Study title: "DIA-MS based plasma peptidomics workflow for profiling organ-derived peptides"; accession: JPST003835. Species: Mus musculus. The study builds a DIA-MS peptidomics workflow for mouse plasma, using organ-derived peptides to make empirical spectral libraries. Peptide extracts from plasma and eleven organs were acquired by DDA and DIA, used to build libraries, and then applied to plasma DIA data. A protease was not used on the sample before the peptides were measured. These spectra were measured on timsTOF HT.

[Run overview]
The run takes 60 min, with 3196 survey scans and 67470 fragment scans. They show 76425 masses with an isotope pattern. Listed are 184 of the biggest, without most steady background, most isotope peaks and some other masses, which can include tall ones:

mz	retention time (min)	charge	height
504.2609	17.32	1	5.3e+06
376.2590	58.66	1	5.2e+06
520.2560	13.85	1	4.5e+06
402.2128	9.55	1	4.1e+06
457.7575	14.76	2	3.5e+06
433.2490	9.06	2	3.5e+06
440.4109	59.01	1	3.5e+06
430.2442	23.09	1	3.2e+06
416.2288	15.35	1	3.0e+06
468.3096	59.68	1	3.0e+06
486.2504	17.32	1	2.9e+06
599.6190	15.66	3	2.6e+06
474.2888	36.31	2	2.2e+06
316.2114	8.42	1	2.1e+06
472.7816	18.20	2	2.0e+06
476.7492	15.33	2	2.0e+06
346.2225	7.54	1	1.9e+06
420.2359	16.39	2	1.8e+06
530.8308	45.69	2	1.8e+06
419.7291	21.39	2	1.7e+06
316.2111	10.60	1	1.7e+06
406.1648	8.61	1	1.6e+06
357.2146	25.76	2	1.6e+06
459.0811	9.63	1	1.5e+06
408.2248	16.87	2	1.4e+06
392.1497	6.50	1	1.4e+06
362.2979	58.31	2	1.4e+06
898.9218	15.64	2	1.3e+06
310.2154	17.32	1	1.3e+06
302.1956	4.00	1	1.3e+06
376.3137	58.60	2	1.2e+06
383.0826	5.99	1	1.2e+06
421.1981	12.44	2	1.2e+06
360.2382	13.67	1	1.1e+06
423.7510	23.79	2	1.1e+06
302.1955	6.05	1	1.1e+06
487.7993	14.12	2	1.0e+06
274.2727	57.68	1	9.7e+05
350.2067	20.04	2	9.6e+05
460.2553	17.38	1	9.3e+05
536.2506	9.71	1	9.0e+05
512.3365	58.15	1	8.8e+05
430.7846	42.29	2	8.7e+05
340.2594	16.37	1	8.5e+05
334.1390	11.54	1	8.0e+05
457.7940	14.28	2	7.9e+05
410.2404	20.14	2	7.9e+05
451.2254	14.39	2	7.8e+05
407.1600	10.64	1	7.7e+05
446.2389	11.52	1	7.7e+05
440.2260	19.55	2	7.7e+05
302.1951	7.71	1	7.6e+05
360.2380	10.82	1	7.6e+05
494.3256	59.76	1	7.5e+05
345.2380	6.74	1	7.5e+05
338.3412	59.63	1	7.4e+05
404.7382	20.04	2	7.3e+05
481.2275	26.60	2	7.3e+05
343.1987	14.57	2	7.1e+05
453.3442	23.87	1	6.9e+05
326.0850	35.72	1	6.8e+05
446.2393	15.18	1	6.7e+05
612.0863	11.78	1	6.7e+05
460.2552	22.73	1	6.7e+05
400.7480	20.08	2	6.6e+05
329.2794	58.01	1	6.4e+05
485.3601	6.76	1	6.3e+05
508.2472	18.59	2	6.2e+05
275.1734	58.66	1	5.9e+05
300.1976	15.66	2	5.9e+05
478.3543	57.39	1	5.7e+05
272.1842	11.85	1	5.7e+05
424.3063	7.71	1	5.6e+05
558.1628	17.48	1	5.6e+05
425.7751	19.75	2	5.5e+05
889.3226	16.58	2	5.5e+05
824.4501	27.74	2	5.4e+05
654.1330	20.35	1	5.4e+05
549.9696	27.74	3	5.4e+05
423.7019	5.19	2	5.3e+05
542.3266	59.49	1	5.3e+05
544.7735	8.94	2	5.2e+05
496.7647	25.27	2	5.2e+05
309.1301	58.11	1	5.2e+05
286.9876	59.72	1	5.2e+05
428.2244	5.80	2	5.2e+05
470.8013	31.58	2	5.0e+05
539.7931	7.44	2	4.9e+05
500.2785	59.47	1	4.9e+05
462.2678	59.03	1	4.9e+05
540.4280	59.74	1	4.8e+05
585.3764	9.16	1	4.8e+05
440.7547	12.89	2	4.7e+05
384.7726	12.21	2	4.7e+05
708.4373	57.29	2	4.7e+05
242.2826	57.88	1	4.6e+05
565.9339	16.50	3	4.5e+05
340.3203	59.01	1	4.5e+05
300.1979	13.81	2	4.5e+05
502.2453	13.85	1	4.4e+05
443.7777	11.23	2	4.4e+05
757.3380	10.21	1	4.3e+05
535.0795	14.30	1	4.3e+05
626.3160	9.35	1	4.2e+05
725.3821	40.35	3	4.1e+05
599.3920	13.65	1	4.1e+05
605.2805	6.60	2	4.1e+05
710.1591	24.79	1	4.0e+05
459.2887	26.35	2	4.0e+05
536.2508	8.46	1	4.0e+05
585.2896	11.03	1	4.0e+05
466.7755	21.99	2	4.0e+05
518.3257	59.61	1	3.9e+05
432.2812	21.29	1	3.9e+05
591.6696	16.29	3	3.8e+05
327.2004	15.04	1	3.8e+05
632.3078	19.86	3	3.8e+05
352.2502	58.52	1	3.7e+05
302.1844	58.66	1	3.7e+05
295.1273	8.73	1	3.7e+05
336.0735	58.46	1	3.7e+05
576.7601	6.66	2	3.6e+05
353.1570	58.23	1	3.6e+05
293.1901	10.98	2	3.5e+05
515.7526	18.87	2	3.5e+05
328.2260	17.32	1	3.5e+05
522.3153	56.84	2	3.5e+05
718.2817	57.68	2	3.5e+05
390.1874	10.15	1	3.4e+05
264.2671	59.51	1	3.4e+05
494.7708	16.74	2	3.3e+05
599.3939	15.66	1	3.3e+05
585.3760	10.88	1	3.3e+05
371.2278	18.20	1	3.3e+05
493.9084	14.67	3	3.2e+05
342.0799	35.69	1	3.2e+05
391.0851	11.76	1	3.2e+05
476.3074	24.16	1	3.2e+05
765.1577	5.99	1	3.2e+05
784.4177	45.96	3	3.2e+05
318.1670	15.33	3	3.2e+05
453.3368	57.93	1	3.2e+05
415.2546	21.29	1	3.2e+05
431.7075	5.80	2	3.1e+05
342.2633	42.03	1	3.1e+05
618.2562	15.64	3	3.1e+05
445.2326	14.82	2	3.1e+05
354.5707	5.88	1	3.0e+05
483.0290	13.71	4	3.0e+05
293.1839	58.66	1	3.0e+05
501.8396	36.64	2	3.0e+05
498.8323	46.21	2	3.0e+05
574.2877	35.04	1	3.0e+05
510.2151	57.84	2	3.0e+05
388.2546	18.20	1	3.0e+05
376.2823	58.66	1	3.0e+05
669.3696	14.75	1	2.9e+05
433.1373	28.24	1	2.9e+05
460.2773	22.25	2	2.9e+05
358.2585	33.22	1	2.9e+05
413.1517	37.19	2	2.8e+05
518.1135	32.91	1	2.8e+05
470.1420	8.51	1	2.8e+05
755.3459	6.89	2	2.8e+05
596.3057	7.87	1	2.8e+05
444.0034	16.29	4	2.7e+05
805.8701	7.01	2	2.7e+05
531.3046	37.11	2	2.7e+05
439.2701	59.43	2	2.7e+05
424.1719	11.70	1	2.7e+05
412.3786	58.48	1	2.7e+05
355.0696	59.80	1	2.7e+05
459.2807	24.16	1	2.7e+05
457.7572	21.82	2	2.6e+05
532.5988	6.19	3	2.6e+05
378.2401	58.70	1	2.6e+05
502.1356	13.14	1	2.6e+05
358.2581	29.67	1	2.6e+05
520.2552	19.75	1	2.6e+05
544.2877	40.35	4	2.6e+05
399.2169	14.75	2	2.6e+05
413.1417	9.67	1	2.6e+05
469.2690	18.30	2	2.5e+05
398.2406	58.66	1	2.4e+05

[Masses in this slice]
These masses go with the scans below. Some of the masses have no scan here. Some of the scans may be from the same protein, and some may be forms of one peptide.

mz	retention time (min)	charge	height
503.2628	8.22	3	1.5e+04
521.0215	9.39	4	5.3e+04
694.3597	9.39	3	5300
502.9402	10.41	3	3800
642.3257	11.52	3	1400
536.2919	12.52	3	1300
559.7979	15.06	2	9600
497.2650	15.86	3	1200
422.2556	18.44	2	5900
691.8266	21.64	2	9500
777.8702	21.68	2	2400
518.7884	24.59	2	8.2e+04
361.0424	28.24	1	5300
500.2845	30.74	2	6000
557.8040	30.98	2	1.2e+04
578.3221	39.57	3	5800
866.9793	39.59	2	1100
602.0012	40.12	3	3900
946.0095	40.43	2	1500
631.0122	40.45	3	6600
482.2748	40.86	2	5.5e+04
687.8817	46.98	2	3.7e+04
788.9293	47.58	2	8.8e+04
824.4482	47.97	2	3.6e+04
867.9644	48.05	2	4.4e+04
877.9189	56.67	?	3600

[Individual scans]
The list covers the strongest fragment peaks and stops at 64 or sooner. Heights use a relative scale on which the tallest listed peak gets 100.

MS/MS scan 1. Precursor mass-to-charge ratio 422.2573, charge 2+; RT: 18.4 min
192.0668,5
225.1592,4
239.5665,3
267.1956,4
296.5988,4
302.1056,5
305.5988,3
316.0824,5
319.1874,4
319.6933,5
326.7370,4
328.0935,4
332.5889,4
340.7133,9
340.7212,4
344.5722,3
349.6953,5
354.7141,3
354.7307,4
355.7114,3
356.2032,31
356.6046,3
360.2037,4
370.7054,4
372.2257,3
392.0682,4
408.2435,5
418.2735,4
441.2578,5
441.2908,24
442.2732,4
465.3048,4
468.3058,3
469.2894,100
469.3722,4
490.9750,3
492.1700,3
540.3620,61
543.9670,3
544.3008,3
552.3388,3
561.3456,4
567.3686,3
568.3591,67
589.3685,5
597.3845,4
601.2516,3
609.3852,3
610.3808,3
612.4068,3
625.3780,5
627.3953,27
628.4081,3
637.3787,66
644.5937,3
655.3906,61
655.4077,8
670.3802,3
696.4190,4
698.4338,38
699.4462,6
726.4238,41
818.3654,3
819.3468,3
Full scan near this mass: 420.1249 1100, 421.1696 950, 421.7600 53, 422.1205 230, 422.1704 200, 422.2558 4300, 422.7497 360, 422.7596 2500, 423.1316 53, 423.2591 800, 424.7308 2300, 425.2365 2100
Matched peaks:
356.20  b4
469.29  b5 +L
568.36  b6 +V
655.39  b7 +S
726.42  b8 +A
637.38  b7-H2O
354.71  b8-H2O^2
441.29  a5
540.36  a6
627.40  a7
698.43  a8
Leading candidate: RGAALVSAV
Estimated confidence: very likely
Competing matches: -

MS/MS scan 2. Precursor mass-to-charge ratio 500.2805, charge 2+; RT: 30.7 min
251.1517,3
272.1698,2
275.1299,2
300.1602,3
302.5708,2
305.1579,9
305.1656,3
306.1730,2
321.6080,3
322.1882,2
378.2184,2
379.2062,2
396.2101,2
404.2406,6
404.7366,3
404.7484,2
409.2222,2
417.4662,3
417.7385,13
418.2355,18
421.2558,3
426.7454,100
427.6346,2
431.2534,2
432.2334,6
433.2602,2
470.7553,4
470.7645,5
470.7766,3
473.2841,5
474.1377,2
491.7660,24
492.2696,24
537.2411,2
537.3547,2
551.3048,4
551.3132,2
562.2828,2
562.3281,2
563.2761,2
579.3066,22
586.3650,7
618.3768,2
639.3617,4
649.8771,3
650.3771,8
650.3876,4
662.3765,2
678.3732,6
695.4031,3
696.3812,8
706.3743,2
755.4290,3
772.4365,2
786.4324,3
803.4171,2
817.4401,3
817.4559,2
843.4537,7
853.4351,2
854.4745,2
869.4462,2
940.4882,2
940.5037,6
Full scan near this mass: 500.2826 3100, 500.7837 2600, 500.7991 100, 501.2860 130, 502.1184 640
Matched peaks:
322.19  y2 +RF
421.26  y3 +V
639.36  y5 +AF
786.43  y6 +F
843.45  y7 +G
432.23  b4
579.31  b5 +F
678.37  b6 +V
417.74  b7^2 +R
305.16  y2-NH3
551.30  y4-NH3
562.28  b5-NH3
817.44  b7-NH3
409.22  b7-NH3^2
404.24  a4
551.31  a5
650.38  a6
491.77  parent-NH3^2
492.27  parent-NH3^2 isotope
Leading candidate: RGFAFVRF
Estimated confidence: near certain
Competing matches: -

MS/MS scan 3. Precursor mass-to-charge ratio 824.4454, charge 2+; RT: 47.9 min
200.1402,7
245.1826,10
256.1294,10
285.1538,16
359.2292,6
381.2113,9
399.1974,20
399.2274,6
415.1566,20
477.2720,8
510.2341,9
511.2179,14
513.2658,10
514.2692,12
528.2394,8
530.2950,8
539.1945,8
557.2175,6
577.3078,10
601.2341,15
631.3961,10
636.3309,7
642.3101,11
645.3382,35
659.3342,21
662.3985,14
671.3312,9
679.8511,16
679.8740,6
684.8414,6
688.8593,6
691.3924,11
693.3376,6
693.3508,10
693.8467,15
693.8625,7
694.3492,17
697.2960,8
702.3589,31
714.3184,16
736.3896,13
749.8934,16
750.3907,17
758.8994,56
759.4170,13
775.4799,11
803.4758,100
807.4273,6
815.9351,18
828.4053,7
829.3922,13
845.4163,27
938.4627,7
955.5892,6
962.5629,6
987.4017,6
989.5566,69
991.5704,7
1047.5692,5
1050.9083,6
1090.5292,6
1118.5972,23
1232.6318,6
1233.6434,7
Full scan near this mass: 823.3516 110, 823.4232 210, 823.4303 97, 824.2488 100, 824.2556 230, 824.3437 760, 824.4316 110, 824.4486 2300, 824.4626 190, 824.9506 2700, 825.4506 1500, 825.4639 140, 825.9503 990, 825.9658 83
Matched peaks:
245.18  y2 +LL
359.23  y3 +N
530.30  y5 +NG
659.33  y6 +E
845.42  y7 +W
577.31  b5
803.48  b7 +LL
989.56  b8 +W
1118.60  b9 +E
1232.63  b10 +N
645.34  b11^2 +G
702.36  b12^2 +N
758.90  b13^2 +L
399.23  y4-NH3
513.27  y5-NH3
642.31  y6-NH3
256.13  b3-H2O
636.33  b11-H2O^2
693.35  b12-H2O^2
693.85  b12-NH3^2
749.89  b13-H2O^2
750.39  b13-NH3^2
775.48  a7
815.94  parent-NH3^2
285.15  internal GNL
399.20  internal NGNL
415.16  internal ENGN
694.35  b12-NH3^2 isotope
1233.64  b10 isotope
Leading candidate: ATTFRLLWENGNLL
Estimated confidence: near certain
Competing matches: -

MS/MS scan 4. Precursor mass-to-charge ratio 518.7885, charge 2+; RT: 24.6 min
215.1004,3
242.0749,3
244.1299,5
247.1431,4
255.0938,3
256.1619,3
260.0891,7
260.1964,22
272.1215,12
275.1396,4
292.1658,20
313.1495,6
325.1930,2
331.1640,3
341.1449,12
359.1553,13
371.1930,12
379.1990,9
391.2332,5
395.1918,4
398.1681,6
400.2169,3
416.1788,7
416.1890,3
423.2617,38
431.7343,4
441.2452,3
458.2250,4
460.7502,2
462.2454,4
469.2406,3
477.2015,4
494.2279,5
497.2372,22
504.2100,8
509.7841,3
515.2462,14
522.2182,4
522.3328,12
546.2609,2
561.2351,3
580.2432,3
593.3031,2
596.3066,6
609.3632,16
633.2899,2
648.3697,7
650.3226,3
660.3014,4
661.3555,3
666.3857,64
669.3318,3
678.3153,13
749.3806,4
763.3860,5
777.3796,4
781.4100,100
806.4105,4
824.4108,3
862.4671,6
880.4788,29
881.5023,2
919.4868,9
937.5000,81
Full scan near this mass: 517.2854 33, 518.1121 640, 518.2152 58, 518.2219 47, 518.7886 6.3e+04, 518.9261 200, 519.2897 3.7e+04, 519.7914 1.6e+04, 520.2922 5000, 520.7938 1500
Matched peaks:
260.20  y2 +KL
423.26  y3 +Y
522.33  y4 +V
609.36  y5 +S
666.39  y6 +G
781.41  y7 +D
880.48  y8 +V
937.50  y9 +G
256.16  b3 +VGV
371.19  b4 +D
515.25  b6 +GS
777.38  b8 +VY
648.37  y6-H2O
862.47  y8-H2O
431.73  y8-H2O^2
919.49  y9-H2O
497.24  b6-H2O
596.31  b7-H2O
749.38  a8
509.78  parent-H2O^2
244.13  internal GSV
260.09  internal DGS
292.17  internal YK
359.16  internal VDGS
391.23  internal VYK
Leading candidate: VGVDGSVYKL
Estimated confidence: near certain
Competing matches: -

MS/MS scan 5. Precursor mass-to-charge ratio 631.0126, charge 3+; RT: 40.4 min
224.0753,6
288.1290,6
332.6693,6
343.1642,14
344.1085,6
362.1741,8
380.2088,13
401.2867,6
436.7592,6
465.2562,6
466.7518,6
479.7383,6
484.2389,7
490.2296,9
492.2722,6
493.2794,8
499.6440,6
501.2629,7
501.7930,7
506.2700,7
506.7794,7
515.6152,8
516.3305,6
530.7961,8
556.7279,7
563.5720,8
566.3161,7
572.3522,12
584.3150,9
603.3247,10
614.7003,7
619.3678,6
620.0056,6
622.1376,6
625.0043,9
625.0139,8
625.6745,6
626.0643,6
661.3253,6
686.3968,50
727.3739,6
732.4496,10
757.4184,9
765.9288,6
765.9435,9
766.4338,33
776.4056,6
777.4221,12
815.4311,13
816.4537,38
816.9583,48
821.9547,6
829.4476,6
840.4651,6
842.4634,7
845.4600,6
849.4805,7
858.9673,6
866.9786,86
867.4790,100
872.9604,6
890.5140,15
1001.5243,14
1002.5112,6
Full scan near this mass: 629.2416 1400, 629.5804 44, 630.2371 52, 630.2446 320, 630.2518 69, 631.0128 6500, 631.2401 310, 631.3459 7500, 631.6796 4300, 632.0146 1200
Matched peaks:
401.29  y3 +LLR
572.35  y5 +GN
686.40  y6 +N
815.43  y7 +E
1001.52  y8 +W
501.26  y8^2
765.93  y12^2
816.45  y13^2 +T
866.98  y14^2 +T
332.67  b6^2
777.42  b7 +L
890.51  b8 +L
603.32  b10^2 +WE
858.97  b15^2
757.42  y12-NH3^2
343.16  b4-H2O
490.23  b5-H2O
380.21  b7-H2O^2
436.76  b8-H2O^2
625.00  parent-H2O^3
506.27  internal TTFR
816.96  y13^2 isotope
867.48  y14^2 isotope
Leading candidate: SATTFRLLWENGNLLR
Estimated confidence: near certain
Competing matches: -

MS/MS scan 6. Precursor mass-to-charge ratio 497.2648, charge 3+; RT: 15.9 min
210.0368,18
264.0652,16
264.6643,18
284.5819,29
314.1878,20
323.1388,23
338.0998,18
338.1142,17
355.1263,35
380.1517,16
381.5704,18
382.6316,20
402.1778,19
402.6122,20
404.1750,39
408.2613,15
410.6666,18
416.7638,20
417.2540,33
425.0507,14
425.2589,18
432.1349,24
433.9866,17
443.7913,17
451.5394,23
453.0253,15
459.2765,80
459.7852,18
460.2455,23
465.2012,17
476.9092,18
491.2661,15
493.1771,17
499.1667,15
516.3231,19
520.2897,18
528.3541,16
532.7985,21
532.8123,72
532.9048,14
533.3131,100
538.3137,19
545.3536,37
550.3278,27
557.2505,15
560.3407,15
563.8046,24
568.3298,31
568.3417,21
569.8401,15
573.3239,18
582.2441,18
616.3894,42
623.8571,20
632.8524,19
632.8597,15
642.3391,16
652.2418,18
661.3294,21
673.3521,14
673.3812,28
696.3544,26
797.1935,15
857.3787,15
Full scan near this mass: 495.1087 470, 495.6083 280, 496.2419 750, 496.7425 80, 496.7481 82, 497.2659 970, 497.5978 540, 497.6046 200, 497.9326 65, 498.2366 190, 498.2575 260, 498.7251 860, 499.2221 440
Matched peaks:
417.25  y4
545.35  y5 +K
616.39  y6 +A
459.28  y9^2 +SLT
532.81  y10^2 +F
568.33  y11^2 +A
632.85  y12^2 +E
355.13  b3 +(-17.03)-QNE
264.66  y5-NH3^2
623.86  y12-H2O^2
338.10  b3-NH3
857.38  b8-NH3
491.27  parent-H2O^3
Leading candidate: (-17.03)-QNEAFSLTAKGKGR
Estimated confidence: near certain
Competing matches: -

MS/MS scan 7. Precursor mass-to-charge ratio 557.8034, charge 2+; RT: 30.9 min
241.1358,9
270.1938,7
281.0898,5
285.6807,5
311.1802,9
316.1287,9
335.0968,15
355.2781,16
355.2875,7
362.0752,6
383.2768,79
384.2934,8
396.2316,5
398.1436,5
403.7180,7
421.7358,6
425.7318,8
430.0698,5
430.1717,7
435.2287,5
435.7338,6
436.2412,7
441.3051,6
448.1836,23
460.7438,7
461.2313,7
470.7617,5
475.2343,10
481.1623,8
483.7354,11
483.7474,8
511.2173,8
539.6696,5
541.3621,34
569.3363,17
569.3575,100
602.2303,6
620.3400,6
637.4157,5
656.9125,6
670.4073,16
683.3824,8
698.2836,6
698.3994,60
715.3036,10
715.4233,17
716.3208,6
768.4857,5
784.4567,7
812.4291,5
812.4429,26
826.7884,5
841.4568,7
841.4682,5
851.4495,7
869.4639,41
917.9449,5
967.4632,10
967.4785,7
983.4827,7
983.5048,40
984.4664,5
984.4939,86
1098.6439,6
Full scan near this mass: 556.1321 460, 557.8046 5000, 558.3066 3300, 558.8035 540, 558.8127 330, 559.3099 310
Matched peaks:
270.19  b2 +RL
383.28  b3 +L
569.36  b4 +W
698.40  b5 +E
812.44  b6 +N
869.46  b7 +G
983.50  b8 +N
715.30  y6-NH3
851.45  b7-H2O
483.75  b8-NH3^2
355.28  a3
541.36  a4
670.41  a5
841.47  a7
316.13  internal WE
430.17  internal WEN
Leading candidate: RLLWENGNL
Estimated confidence: near certain
Competing matches: -

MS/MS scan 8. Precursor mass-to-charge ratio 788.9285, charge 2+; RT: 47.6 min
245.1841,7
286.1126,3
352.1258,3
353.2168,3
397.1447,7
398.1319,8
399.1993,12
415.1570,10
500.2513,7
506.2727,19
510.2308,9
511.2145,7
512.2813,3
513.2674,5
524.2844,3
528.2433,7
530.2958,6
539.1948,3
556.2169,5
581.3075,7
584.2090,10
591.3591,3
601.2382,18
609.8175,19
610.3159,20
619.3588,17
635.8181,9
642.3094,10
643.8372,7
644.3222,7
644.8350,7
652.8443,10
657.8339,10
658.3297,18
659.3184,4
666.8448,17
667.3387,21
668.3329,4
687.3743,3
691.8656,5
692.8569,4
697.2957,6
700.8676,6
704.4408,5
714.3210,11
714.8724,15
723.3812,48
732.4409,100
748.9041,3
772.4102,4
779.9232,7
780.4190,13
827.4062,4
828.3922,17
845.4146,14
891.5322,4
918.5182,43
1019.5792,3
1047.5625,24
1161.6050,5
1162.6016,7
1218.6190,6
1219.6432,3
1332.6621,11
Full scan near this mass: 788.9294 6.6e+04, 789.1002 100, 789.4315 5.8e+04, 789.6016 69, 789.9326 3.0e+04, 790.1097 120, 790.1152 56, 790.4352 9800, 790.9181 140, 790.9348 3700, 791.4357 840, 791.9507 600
Against scan 3, the neutral mass is about 71.03 Da lighter. The peaks in common include that scan's y2, y5 and y7. Shifted by that mass: that scan's b5 to 506.27 (b4 here), b7 to 732.44 (b6 here), b8 to 918.52 (b7 here), b9 to 1047.56 (b8 here), b10 to 1161.61 (b9 here).
Matched peaks:
245.18  y2 +LL
530.30  y5 +NGN
845.41  y7 +WE
506.27  b4
619.36  b5 +L
732.44  b6 +L
918.52  b7 +W
1047.56  b8 +E
524.28  b8^2
1161.61  b9 +N
581.31  b9^2
1218.62  b10 +G
609.82  b10^2
1332.66  b11 +N
666.84  b11^2
723.38  b12^2 +L
513.27  y5-NH3
642.31  y6-NH3
827.41  y7-H2O
828.39  y7-NH3
657.83  b11-H2O^2
658.33  b11-NH3^2
714.87  b12-NH3^2
591.36  a5
704.44  a6
779.92  parent-H2O^2
780.42  parent-NH3^2
286.11  internal NGN
399.20  internal NGNL
415.16  internal ENGN
610.32  b10^2 isotope
1162.60  b9 isotope
Leading candidate: TTFRLLWENGNLL
Estimated confidence: near certain
Competing matches: -

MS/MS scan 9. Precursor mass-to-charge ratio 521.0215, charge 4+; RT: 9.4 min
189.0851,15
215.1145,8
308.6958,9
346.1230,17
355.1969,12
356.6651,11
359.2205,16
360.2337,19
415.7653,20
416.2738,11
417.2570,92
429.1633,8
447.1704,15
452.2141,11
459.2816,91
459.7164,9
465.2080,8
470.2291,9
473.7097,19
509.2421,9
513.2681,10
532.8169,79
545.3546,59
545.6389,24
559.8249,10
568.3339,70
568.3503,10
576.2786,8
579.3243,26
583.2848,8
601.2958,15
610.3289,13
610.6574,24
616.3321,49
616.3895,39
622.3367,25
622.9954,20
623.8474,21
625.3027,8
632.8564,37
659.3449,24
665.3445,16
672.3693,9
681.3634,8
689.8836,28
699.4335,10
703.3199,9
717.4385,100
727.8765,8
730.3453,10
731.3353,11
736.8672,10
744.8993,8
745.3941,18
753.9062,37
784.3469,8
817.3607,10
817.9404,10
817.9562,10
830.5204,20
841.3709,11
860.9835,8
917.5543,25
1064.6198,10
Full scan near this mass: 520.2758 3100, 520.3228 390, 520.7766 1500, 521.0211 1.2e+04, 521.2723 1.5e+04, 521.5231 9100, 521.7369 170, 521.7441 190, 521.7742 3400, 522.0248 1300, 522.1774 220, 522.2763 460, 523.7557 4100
Compared with scan 6, the neutral mass is about 591.28 Da heavier. Recurring here: that scan's y4, y5, y6, y9^2, y10^2, y11^2 and y12^2.
Matched peaks:
360.23  y3 +KGR
417.26  y4 +G
545.35  y5 +K
616.39  y6 +A
308.70  y6^2
717.44  y7 +T
359.22  y7^2
830.52  y8 +L
415.77  y8^2
917.55  y9 +S
459.28  y9^2
1064.62  y10 +F
532.82  y10^2
568.33  y11^2 +A
632.86  y12^2 +E
689.88  y13^2 +N
753.91  y14^2 +Q
817.96  y15^2 +K
545.64  y15^3
579.32  y16^3 +T
622.34  y17^3 +E
665.34  y18^3 +E
346.12  b3 +SEE
447.17  b4 +T
703.32  b6 +KQ
817.36  b7 +N
473.71  b8^2 +E
215.11  y2-NH3
699.43  y7-H2O
559.82  y11-NH3^2
623.85  y12-H2O^2
681.36  y13-NH3^2
744.90  y14-H2O^2
745.39  y14-NH3^2
429.16  b4-H2O
189.09  a2
Leading candidate: SEETKQNEAFSLTAKGKGR
Estimated confidence: near certain
Competing matches: -

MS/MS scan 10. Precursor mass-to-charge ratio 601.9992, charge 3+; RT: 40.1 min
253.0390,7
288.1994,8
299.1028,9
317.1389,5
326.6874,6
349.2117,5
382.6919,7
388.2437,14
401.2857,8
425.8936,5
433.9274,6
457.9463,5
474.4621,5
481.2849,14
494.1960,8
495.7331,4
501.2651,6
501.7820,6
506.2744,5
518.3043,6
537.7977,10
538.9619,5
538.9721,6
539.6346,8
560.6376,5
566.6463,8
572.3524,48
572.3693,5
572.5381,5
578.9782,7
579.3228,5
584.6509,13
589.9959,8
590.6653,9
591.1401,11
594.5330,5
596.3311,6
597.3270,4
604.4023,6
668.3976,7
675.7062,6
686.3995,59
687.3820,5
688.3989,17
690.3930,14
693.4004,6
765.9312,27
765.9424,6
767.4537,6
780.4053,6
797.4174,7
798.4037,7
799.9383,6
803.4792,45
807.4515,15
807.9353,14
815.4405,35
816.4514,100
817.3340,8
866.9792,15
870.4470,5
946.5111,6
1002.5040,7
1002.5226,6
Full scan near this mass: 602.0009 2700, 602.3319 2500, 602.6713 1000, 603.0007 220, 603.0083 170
Relative to scan 5, this peptide measures about 87.04 Da lighter. Shared peaks include scan 5's y3, y5, y6, y7, y8^2, y12^2, y13^2 and y14^2. Moved by the same mass: that scan's b7 to 690.39 (b6 here), b8 to 803.48 (b7 here).
Matched peaks:
288.20  y2 +LR
401.29  y3 +L
572.35  y5 +GN
686.40  y6 +N
815.44  y7 +E
501.27  y8^2 +W
765.93  y12^2
816.45  y13^2 +T
866.98  y14^2 +T
690.39  b6
803.48  b7 +L
797.42  y7-H2O
798.40  y7-NH3
807.45  y13-H2O^2
807.94  y13-NH3^2
596.33  parent-NH3^3
506.27  internal TTFR
Leading candidate: ATTFRLLWENGNLLR
Estimated confidence: near certain
Competing matches: -

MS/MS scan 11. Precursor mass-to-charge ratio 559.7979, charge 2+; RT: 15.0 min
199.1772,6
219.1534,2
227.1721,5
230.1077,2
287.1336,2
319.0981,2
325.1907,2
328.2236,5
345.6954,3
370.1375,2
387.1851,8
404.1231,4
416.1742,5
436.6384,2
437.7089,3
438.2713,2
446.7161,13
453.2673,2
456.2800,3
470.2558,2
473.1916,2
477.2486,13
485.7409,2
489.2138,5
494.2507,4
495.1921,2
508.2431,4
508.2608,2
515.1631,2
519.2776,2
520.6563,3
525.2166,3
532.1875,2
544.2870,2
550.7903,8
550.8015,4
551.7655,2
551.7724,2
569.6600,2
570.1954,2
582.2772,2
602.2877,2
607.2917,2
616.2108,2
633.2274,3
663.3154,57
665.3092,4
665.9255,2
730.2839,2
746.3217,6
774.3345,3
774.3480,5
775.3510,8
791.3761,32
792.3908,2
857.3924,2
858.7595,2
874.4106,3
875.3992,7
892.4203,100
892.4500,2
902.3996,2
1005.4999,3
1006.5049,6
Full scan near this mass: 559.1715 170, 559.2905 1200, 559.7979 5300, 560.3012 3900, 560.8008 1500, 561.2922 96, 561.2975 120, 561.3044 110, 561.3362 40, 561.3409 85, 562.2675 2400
Matched peaks:
477.25  y4
663.32  y6 +GE
791.38  y7 +Q
892.42  y8 +T
446.72  y8^2
1005.50  y9 +I
227.17  b2 +LI
328.22  b3 +T
456.28  b4 +Q
774.35  y7-NH3
387.19  y7-H2O^2
874.41  y8-H2O
875.40  y8-NH3
437.71  y8-H2O^2
494.25  y9-H2O^2
438.27  b4-H2O
199.18  a2
550.79  parent-H2O^2
287.13  internal TQG
404.12  internal GENC
Leading candidate: LITQGENCIK
Estimated confidence: near certain
Competing matches: -

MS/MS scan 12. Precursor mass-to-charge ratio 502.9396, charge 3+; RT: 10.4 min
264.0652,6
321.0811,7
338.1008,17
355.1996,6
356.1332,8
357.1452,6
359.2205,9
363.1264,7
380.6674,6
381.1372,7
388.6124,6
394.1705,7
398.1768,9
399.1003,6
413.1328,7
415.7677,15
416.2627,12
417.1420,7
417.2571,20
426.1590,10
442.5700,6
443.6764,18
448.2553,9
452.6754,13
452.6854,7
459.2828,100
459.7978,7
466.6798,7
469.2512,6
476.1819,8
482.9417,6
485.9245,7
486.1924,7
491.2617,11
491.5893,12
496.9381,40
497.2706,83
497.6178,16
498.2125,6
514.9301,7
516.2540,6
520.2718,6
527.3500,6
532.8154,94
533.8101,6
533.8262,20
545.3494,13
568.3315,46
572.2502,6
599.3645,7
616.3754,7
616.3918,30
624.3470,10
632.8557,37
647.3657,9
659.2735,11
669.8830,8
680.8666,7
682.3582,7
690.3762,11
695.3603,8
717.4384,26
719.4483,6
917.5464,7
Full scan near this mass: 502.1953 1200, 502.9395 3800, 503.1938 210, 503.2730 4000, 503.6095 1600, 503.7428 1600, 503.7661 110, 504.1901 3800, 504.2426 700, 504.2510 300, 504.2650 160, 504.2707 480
Against scan 6, this peptide measures about 17.02 Da heavier. The peaks in common include that scan's y4, y5, y6, y9^2, y10^2, y11^2 and y12^2.
Matched peaks:
417.26  y4
545.35  y5 +K
616.39  y6 +A
717.44  y7 +T
359.22  y7^2
415.77  y8^2 +L
917.55  y9 +S
459.28  y9^2
532.82  y10^2 +F
568.33  y11^2 +A
632.86  y12^2 +E
599.36  y6-NH3
624.35  y12-NH3^2
680.87  y13-H2O^2
426.16  b4-NH3
572.25  b5-H2O
659.27  b6-H2O
496.94  parent-H2O^3
497.27  parent-NH3^3
Leading candidate: QNEAFSLTAKGKGR
Estimated confidence: near certain
Competing matches: -

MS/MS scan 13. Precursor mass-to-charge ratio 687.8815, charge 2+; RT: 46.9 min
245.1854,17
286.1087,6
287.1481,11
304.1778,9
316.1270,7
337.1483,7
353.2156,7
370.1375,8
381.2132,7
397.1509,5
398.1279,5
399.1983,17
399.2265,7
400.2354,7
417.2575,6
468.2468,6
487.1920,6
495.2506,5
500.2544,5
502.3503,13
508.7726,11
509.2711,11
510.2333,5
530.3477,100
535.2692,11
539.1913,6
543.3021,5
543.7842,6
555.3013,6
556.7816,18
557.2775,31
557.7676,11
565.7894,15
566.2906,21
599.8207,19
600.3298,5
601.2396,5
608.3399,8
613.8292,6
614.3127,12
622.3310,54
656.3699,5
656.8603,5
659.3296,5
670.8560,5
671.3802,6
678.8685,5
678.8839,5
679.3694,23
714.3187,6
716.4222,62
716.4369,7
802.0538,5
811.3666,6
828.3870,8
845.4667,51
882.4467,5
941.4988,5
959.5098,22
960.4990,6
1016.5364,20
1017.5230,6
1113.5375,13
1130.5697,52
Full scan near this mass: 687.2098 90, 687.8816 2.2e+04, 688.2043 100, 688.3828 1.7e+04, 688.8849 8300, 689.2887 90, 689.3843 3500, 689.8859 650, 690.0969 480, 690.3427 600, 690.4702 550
Relative to scan 8, this peptide measures about 202.09 Da lighter. Shared peaks include scan 8's y2. Shifted by that mass: scan 8's b4 to 304.18 (b2 here), b5 to 417.26 (b3 here), b6 to 530.35 (b4 here), b7 to 716.42 (b5 here), b8 to 845.47 (b6 here).
Matched peaks:
245.19  y2 +LL
659.33  y6
304.18  b2 +FR
417.26  b3 +L
530.35  b4 +L
716.42  b5 +W
845.47  b6 +E
959.51  b7 +N
1016.54  b8 +G
508.77  b8^2
1130.57  b9 +N
565.79  b9^2
622.33  b10^2 +L
399.23  y4-NH3
828.39  y7-NH3
287.15  b2-NH3
400.24  b3-NH3
941.50  b7-H2O
500.25  b8-NH3^2
1113.54  b9-NH3
556.78  b9-H2O^2
557.28  b9-NH3^2
502.35  a4
678.87  parent-H2O^2
679.37  parent-NH3^2
316.13  internal WE
399.20  internal NGNL
487.19  internal WENG
509.27  b8^2 isotope
566.29  b9^2 isotope
Leading candidate: FRLLWENGNLL
Estimated confidence: near certain
Competing matches: -

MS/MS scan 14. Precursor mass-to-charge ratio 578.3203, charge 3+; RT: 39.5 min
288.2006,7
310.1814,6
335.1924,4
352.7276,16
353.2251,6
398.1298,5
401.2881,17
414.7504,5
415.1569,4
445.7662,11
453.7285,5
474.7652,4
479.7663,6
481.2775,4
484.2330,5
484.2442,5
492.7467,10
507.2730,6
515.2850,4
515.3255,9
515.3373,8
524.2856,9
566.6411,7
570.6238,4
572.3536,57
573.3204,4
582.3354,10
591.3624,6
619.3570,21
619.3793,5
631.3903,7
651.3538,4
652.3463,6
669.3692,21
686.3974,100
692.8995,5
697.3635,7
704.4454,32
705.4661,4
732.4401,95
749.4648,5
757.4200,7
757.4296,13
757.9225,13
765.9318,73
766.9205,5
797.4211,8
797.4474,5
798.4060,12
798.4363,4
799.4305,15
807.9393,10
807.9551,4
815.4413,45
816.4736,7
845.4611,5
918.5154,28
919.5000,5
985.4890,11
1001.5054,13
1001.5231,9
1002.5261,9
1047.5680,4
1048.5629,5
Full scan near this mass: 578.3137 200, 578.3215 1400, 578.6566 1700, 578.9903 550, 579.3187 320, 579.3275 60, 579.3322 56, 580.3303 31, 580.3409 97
Compared with scan 10, this peptide measures about 71.04 Da lighter. The peaks in common include that scan's y2, y3, y5, y6, y7 and y12^2. Shifted by that mass: scan 10's b6 to 619.36 (b5 here), b7 to 732.44 (b6 here).
Matched peaks:
288.20  y2 +LR
401.29  y3 +L
515.33  y4 +N
572.35  y5 +G
686.40  y6 +N
815.44  y7 +E
1001.52  y8 +W
765.93  y12^2
619.36  b5
310.18  b5^2
732.44  b6 +L
918.52  b7 +W
1047.57  b8 +E
524.29  b8^2
669.37  y6-NH3
335.19  y6-NH3^2
797.42  y7-H2O
798.41  y7-NH3
492.75  y8-NH3^2
757.42  y12-NH3^2
807.94  y13-NH3^2
515.29  b8-H2O^2
591.36  a5
704.45  a6
415.16  internal ENGN
1002.53  y8 isotope
1048.56  b8 isotope
Leading candidate: TTFRLLWENGNLLR
Estimated confidence: near certain
Competing matches: -

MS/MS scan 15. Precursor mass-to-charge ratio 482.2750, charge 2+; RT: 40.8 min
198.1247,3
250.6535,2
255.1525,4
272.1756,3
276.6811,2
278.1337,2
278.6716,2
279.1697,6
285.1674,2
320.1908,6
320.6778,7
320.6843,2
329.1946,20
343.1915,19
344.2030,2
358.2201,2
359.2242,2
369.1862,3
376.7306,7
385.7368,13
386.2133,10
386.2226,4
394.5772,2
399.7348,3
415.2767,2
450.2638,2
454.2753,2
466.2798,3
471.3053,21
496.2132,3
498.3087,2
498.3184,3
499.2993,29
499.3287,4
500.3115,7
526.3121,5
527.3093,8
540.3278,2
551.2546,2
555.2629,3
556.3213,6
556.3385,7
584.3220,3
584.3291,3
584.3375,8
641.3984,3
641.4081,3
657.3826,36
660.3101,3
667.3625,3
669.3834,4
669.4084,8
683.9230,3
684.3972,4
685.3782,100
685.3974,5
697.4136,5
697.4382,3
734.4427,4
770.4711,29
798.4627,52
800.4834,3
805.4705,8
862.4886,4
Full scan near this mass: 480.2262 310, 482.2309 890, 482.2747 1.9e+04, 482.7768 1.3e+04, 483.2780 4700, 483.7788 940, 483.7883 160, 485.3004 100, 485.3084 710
Matched peaks:
279.17  y2 +LF
734.44  y5 +RIW
805.47  y6 +A
862.49  y7 +G
386.21  b4
499.30  b5 +I
685.38  b6 +W
343.19  b6^2
798.46  b7 +L
399.73  b7^2
369.19  b4-NH3
667.36  b6-H2O
358.22  a4
471.31  a5
657.38  a6
770.47  a7
285.17  internal GAR
527.31  internal ARIW
Leading candidate: TGARIWLF
Estimated confidence: near certain
Competing matches: -

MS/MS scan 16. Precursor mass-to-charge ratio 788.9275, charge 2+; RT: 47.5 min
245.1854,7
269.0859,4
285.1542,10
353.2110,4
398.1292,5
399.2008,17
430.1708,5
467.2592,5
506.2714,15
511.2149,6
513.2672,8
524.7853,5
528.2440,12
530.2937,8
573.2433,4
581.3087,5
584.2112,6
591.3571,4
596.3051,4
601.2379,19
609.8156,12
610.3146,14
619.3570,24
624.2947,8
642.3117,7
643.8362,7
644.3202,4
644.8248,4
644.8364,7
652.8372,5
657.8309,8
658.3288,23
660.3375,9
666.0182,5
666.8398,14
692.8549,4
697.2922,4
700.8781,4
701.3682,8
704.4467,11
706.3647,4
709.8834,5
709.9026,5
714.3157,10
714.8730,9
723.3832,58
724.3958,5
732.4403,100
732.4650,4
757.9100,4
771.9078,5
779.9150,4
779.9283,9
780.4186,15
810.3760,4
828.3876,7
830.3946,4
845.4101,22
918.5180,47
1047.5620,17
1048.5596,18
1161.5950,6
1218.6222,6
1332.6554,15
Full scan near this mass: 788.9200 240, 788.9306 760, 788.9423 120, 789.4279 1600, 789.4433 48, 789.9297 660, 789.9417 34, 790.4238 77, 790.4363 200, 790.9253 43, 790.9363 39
Same precursor as scan 8 and at about the same time. Recurring here: that scan's b10, b10^2, b11, b11^2, b12^2, y2, y5 and y7.
Matched peaks:
245.19  y2 +LL
530.29  y5 +NGN
845.41  y7 +WE
506.27  b4
619.36  b5 +L
732.44  b6 +L
918.52  b7 +W
1047.56  b8 +E
1161.60  b9 +N
581.31  b9^2
1218.62  b10 +G
609.82  b10^2
1332.66  b11 +N
666.84  b11^2
723.38  b12^2 +L
513.27  y5-NH3
642.31  y6-NH3
828.39  y7-NH3
657.83  b11-H2O^2
658.33  b11-NH3^2
714.87  b12-NH3^2
591.36  a5
704.45  a6
779.93  parent-H2O^2
780.42  parent-NH3^2
285.15  internal GNL
399.20  internal NGNL
430.17  internal WEN
610.31  b10^2 isotope
1048.56  b8 isotope
Leading candidate: TTFRLLWENGNLL
Estimated confidence: near certain
Competing matches: -

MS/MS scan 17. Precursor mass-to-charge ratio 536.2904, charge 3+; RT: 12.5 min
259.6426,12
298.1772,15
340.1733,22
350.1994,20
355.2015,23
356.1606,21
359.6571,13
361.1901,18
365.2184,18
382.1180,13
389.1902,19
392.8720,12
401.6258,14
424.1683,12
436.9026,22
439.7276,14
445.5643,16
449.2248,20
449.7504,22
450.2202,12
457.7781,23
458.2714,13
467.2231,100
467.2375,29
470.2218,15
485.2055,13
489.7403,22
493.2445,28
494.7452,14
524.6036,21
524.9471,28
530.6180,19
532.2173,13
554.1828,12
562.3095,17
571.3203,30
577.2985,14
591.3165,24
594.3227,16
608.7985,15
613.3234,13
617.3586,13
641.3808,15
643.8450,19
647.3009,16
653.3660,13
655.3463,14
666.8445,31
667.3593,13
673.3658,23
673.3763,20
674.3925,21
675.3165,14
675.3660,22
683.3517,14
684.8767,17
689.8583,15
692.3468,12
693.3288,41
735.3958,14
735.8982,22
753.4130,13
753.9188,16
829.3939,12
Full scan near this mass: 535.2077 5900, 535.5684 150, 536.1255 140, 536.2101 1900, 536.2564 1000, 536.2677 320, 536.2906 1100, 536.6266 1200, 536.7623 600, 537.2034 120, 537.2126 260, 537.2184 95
Matched peaks:
673.37  y7
457.78  y9^2 +KL
684.88  y13^2
735.40  y14^2 +T
467.22  b4
693.33  b6 +PE
666.84  b13^2
562.31  y11-NH3^2
675.32  b6-H2O
608.80  b12-NH3^2
530.62  parent-NH3^3
470.22  internal DPEK
735.90  y14^2 isotope
Leading candidate: HTLDPEKLGQGGVQK
Estimated confidence: very likely
Competing matches: -

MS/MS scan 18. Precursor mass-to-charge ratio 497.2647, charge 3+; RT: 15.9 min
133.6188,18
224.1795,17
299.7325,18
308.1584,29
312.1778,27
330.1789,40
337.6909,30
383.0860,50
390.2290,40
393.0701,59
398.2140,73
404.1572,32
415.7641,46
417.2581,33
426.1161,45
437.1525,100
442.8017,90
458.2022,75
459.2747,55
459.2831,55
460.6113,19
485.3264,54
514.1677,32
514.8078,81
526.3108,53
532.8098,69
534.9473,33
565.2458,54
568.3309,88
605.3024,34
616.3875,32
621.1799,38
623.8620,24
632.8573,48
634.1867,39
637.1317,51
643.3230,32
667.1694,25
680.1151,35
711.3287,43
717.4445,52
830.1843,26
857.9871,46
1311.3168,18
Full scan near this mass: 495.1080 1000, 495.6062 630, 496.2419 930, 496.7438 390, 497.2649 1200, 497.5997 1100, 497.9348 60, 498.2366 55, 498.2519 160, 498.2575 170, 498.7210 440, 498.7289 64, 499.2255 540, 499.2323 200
Same precursor as scan 6 and at about the same time. Shared peaks include scan 6's y4, y6, y9^2, y10^2, y11^2 and y12^2.
Matched peaks:
417.26  y4
616.39  y6 +AK
717.44  y7 +T
415.76  y8^2 +L
459.28  y9^2 +S
532.81  y10^2 +F
568.33  y11^2 +A
632.86  y12^2 +E
Leading candidate: (-17.03)-QNEAFSLTAKGKGR
Estimated confidence: near certain
Competing matches: -

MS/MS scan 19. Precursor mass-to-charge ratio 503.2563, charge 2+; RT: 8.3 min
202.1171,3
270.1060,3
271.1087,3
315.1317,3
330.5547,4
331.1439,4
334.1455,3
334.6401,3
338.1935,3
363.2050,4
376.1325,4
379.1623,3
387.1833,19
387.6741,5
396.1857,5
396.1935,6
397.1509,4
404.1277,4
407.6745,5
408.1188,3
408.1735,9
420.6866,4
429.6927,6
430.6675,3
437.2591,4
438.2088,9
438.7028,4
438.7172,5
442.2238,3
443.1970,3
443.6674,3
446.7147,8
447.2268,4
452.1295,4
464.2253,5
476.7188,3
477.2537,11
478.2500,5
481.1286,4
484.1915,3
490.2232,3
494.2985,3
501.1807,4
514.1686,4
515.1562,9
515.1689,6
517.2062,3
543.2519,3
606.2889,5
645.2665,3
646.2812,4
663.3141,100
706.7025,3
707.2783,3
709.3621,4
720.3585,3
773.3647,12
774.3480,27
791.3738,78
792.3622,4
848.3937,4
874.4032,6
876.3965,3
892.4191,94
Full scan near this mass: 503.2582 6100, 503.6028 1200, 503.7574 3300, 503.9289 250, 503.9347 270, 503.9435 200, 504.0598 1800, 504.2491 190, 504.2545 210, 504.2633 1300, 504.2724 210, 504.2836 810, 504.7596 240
Against scan 11, the neutral mass is about 113.08 Da lighter. Shared peaks include scan 11's y4, y6, y7, y8 and y8^2.
Matched peaks:
363.21  y3 +CIK
477.25  y4 +N
606.29  y5 +E
663.31  y6 +G
791.37  y7 +Q
396.19  y7^2
892.42  y8 +T
446.71  y8^2
646.28  y6-NH3
773.36  y7-H2O
774.35  y7-NH3
387.18  y7-H2O^2
387.67  y7-NH3^2
874.40  y8-H2O
438.21  y8-NH3^2
315.13  internal QGE
331.14  internal NCI
Leading candidate: ITQGENCIK
Estimated confidence: very likely
Competing matches: -

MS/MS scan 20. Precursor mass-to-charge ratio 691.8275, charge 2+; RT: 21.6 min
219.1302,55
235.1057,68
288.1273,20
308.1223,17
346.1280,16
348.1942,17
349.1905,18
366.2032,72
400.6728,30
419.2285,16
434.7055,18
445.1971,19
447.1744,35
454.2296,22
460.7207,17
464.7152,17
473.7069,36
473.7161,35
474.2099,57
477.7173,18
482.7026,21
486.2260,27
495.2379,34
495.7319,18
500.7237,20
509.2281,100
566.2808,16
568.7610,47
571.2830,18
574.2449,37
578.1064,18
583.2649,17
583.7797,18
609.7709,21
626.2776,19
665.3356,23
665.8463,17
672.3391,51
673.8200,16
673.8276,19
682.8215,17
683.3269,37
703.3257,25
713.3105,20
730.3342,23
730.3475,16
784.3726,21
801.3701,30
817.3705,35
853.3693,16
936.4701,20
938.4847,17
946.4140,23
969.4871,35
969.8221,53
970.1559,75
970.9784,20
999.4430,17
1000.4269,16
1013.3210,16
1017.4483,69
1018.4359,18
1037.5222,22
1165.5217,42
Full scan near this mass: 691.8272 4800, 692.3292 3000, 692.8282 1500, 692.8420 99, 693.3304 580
Against scan 9, this peptide measures about 698.42 Da lighter. The peaks in common include scan 9's b3, b4, b6, b7 and b8^2. Shifted by that mass: scan 9's y10 to 366.20 (y3 here).
Matched peaks:
219.13  y2 +SL
366.20  y3 +F
566.28  y5 +EA
936.47  y8 +KQN
1037.52  y9 +T
583.78  y10^2 +E
346.13  b3 +SEE
447.17  b4 +T
703.33  b6 +KQ
817.37  b7 +N
946.41  b8 +E
473.71  b8^2
1017.45  b9 +A
509.23  b9^2
626.28  b11^2 +FS
348.19  y3-H2O
419.23  y4-H2O
400.67  b7-NH3^2
999.44  b9-H2O
1000.43  b9-NH3
500.72  b9-NH3^2
574.24  b10-NH3^2
682.82  parent-H2O^2
Leading candidate: SEETKQNEAFSL
Estimated confidence: near certain
Competing matches: -

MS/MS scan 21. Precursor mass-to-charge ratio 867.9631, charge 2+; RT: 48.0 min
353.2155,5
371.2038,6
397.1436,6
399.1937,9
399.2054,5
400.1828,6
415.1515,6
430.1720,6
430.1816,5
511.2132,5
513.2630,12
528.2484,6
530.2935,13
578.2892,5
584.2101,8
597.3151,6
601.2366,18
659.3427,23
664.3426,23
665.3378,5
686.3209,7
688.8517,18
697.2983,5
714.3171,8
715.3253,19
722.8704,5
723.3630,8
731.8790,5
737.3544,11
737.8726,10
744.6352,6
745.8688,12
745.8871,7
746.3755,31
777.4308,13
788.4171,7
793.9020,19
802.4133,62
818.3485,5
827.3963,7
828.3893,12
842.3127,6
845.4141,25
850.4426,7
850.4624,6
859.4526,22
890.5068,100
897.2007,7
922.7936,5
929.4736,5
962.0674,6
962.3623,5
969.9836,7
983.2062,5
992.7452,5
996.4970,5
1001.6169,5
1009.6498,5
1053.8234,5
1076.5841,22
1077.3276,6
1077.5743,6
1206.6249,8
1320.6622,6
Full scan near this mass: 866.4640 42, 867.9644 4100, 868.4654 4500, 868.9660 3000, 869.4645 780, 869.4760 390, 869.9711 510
Relative to scan 3, this peptide measures about 87.04 Da heavier. Recurring here: that scan's y5, y6 and y7. Shifted by that mass, divided by the ion's charge: scan 3's b5 to 664.34 (b6 here), b7 to 890.51 (b8 here), b8 to 1076.58 (b9 here), b11^2 to 688.85 (b12^2 here), b12^2 to 745.87 (b13^2 here).
Matched peaks:
530.29  y5
659.34  y6 +E
845.41  y7 +W
664.34  b6
777.43  b7 +L
890.51  b8 +L
1076.58  b9 +W
688.85  b12^2 +ENG
745.87  b13^2 +N
802.41  b14^2 +L
513.26  y5-NH3
827.40  y7-H2O
828.39  y7-NH3
737.35  b13-NH3^2
793.90  b14-NH3^2
859.45  parent-NH3^2
430.17  internal WEN
Leading candidate: SATTFRLLWENGNLL
Estimated confidence: near certain
Competing matches: -

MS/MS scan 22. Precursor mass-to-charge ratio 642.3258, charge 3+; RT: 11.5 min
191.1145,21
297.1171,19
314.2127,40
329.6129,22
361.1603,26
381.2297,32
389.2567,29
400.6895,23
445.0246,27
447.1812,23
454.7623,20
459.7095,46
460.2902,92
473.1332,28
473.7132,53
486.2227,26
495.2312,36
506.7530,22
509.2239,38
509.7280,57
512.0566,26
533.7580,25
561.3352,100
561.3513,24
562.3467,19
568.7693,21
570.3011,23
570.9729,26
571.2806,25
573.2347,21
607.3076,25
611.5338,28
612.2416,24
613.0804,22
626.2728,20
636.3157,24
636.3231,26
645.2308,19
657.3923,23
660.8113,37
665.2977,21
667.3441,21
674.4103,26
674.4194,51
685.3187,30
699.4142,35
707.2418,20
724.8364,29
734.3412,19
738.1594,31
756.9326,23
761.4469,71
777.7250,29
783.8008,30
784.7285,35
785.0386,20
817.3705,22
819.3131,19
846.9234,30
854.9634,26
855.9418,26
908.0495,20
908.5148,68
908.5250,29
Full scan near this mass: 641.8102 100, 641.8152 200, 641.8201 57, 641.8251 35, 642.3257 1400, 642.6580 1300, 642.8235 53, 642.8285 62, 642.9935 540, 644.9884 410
Compared with scan 9, this peptide measures about 156.10 Da lighter. The peaks in common include that scan's b7 and b8^2. Moved by the same mass: scan 9's y5 to 389.26 (y4 here), y6 to 460.29 (y5 here), y7 to 561.34 (y6 here), y8 to 674.42 (y7 here), y9 to 761.45 (y8 here).
Matched peaks:
389.26  y4
460.29  y5 +A
561.34  y6 +T
674.42  y7 +L
761.45  y8 +S
381.23  y8^2
908.53  y9 +F
454.76  y9^2
854.96  y16^2
570.30  y16^3
817.37  b7
473.71  b8^2 +E
509.22  b9^2 +A
626.27  b11^2 +FS
657.39  y7-NH3
667.34  y13-NH3^2
685.32  b6-H2O
724.84  b13-NH3^2
636.32  parent-H2O^3
Leading candidate: SEETKQNEAFSLTAKGKG
Estimated confidence: near certain
Competing matches: -

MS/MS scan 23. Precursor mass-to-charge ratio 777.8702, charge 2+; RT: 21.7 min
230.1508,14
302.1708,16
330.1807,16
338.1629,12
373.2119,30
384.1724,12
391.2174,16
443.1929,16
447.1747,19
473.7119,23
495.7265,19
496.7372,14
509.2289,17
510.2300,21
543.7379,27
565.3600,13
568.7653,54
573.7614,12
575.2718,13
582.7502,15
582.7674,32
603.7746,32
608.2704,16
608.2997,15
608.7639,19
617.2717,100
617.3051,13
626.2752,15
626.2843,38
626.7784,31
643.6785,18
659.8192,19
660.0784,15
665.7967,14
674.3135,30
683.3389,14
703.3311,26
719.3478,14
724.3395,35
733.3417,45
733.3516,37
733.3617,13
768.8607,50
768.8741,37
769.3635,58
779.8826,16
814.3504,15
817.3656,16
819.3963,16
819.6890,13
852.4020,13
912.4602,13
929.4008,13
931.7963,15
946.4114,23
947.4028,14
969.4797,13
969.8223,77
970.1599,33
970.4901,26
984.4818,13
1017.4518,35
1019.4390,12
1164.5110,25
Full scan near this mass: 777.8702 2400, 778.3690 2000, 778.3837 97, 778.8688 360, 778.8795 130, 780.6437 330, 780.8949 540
Against scan 20, the neutral mass is about 172.09 Da heavier. Recurring here: scan 20's b4, b6, b7, b8, b8^2, b9, b9^2 and b11^2. Moved by the same mass: that scan's y2 to 391.22 (y4 here).
Matched peaks:
391.22  y4
852.40  y8
447.17  b4
575.27  b5 +K
703.33  b6 +Q
817.37  b7 +N
946.41  b8 +E
473.71  b8^2
1017.45  b9 +A
509.23  b9^2
1164.51  b10 +F
582.77  b10^2
626.28  b11^2 +S
733.34  b13^2 +LT
373.21  y4-H2O
929.40  b8-NH3
573.76  b10-H2O^2
617.27  b11-H2O^2
674.31  b12-NH3^2
724.34  b13-H2O^2
768.86  parent-H2O^2
769.36  parent-NH3^2
230.15  internal TK
302.17  internal SLT
Leading candidate: SEETKQNEAFSLTA
Estimated confidence: near certain
Competing matches: -

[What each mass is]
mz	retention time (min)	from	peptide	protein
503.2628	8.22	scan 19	ITQGENCIK	C3
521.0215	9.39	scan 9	SEETKQNEAFSLTAKGKGR	C3
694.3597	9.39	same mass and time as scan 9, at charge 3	SEETKQNEAFSLTAKGKGR	C3
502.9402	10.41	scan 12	QNEAFSLTAKGKGR	C3
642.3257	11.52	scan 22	SEETKQNEAFSLTAKGKG	C3
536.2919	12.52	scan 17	HTLDPEKLGQGGVQK	C3
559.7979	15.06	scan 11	LITQGENCIK	C3
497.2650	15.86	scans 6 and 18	(-17.03)-QNEAFSLTAKGKGR	C3
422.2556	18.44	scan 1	RGAALVSAV	Gck
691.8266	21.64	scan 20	SEETKQNEAFSL	C3
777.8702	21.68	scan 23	SEETKQNEAFSLTA	C3
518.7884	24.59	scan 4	VGVDGSVYKL	Gck
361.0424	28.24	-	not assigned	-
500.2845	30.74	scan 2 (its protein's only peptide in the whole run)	RGFAFVRF	Srsf2 (rests on one peptide)
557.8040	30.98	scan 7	RLLWENGNL	C3
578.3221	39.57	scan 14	TTFRLLWENGNLLR	C3
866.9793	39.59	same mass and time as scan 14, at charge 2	TTFRLLWENGNLLR	C3
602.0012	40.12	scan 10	ATTFRLLWENGNLLR	C3
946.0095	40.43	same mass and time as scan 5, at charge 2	SATTFRLLWENGNLLR	C3
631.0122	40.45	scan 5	SATTFRLLWENGNLLR	C3
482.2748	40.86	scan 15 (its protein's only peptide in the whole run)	TGARIWLF	Tmem50a (rests on one peptide)
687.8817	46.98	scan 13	FRLLWENGNLL	C3
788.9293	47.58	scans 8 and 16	TTFRLLWENGNLL	C3
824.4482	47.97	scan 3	ATTFRLLWENGNLL	C3
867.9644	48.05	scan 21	SATTFRLLWENGNLL	C3
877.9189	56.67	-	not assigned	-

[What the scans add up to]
- Scans 1 and 4: 2 peptides of Hexokinase-4 (Gck, P52792). These scans cover residues 406-415 and 447-455 of its 465 residues.
- Scans 3, 5, 6, 7, 8, 9, 10, 11, 12, 13, 14, 16, 17, 18, 19, 20, 21, 22 and 23: 16 peptides of Complement C3 (C3, P01027). These scans cover residues 713-722, 945-959 and 1305-1339 of its 1663 residues.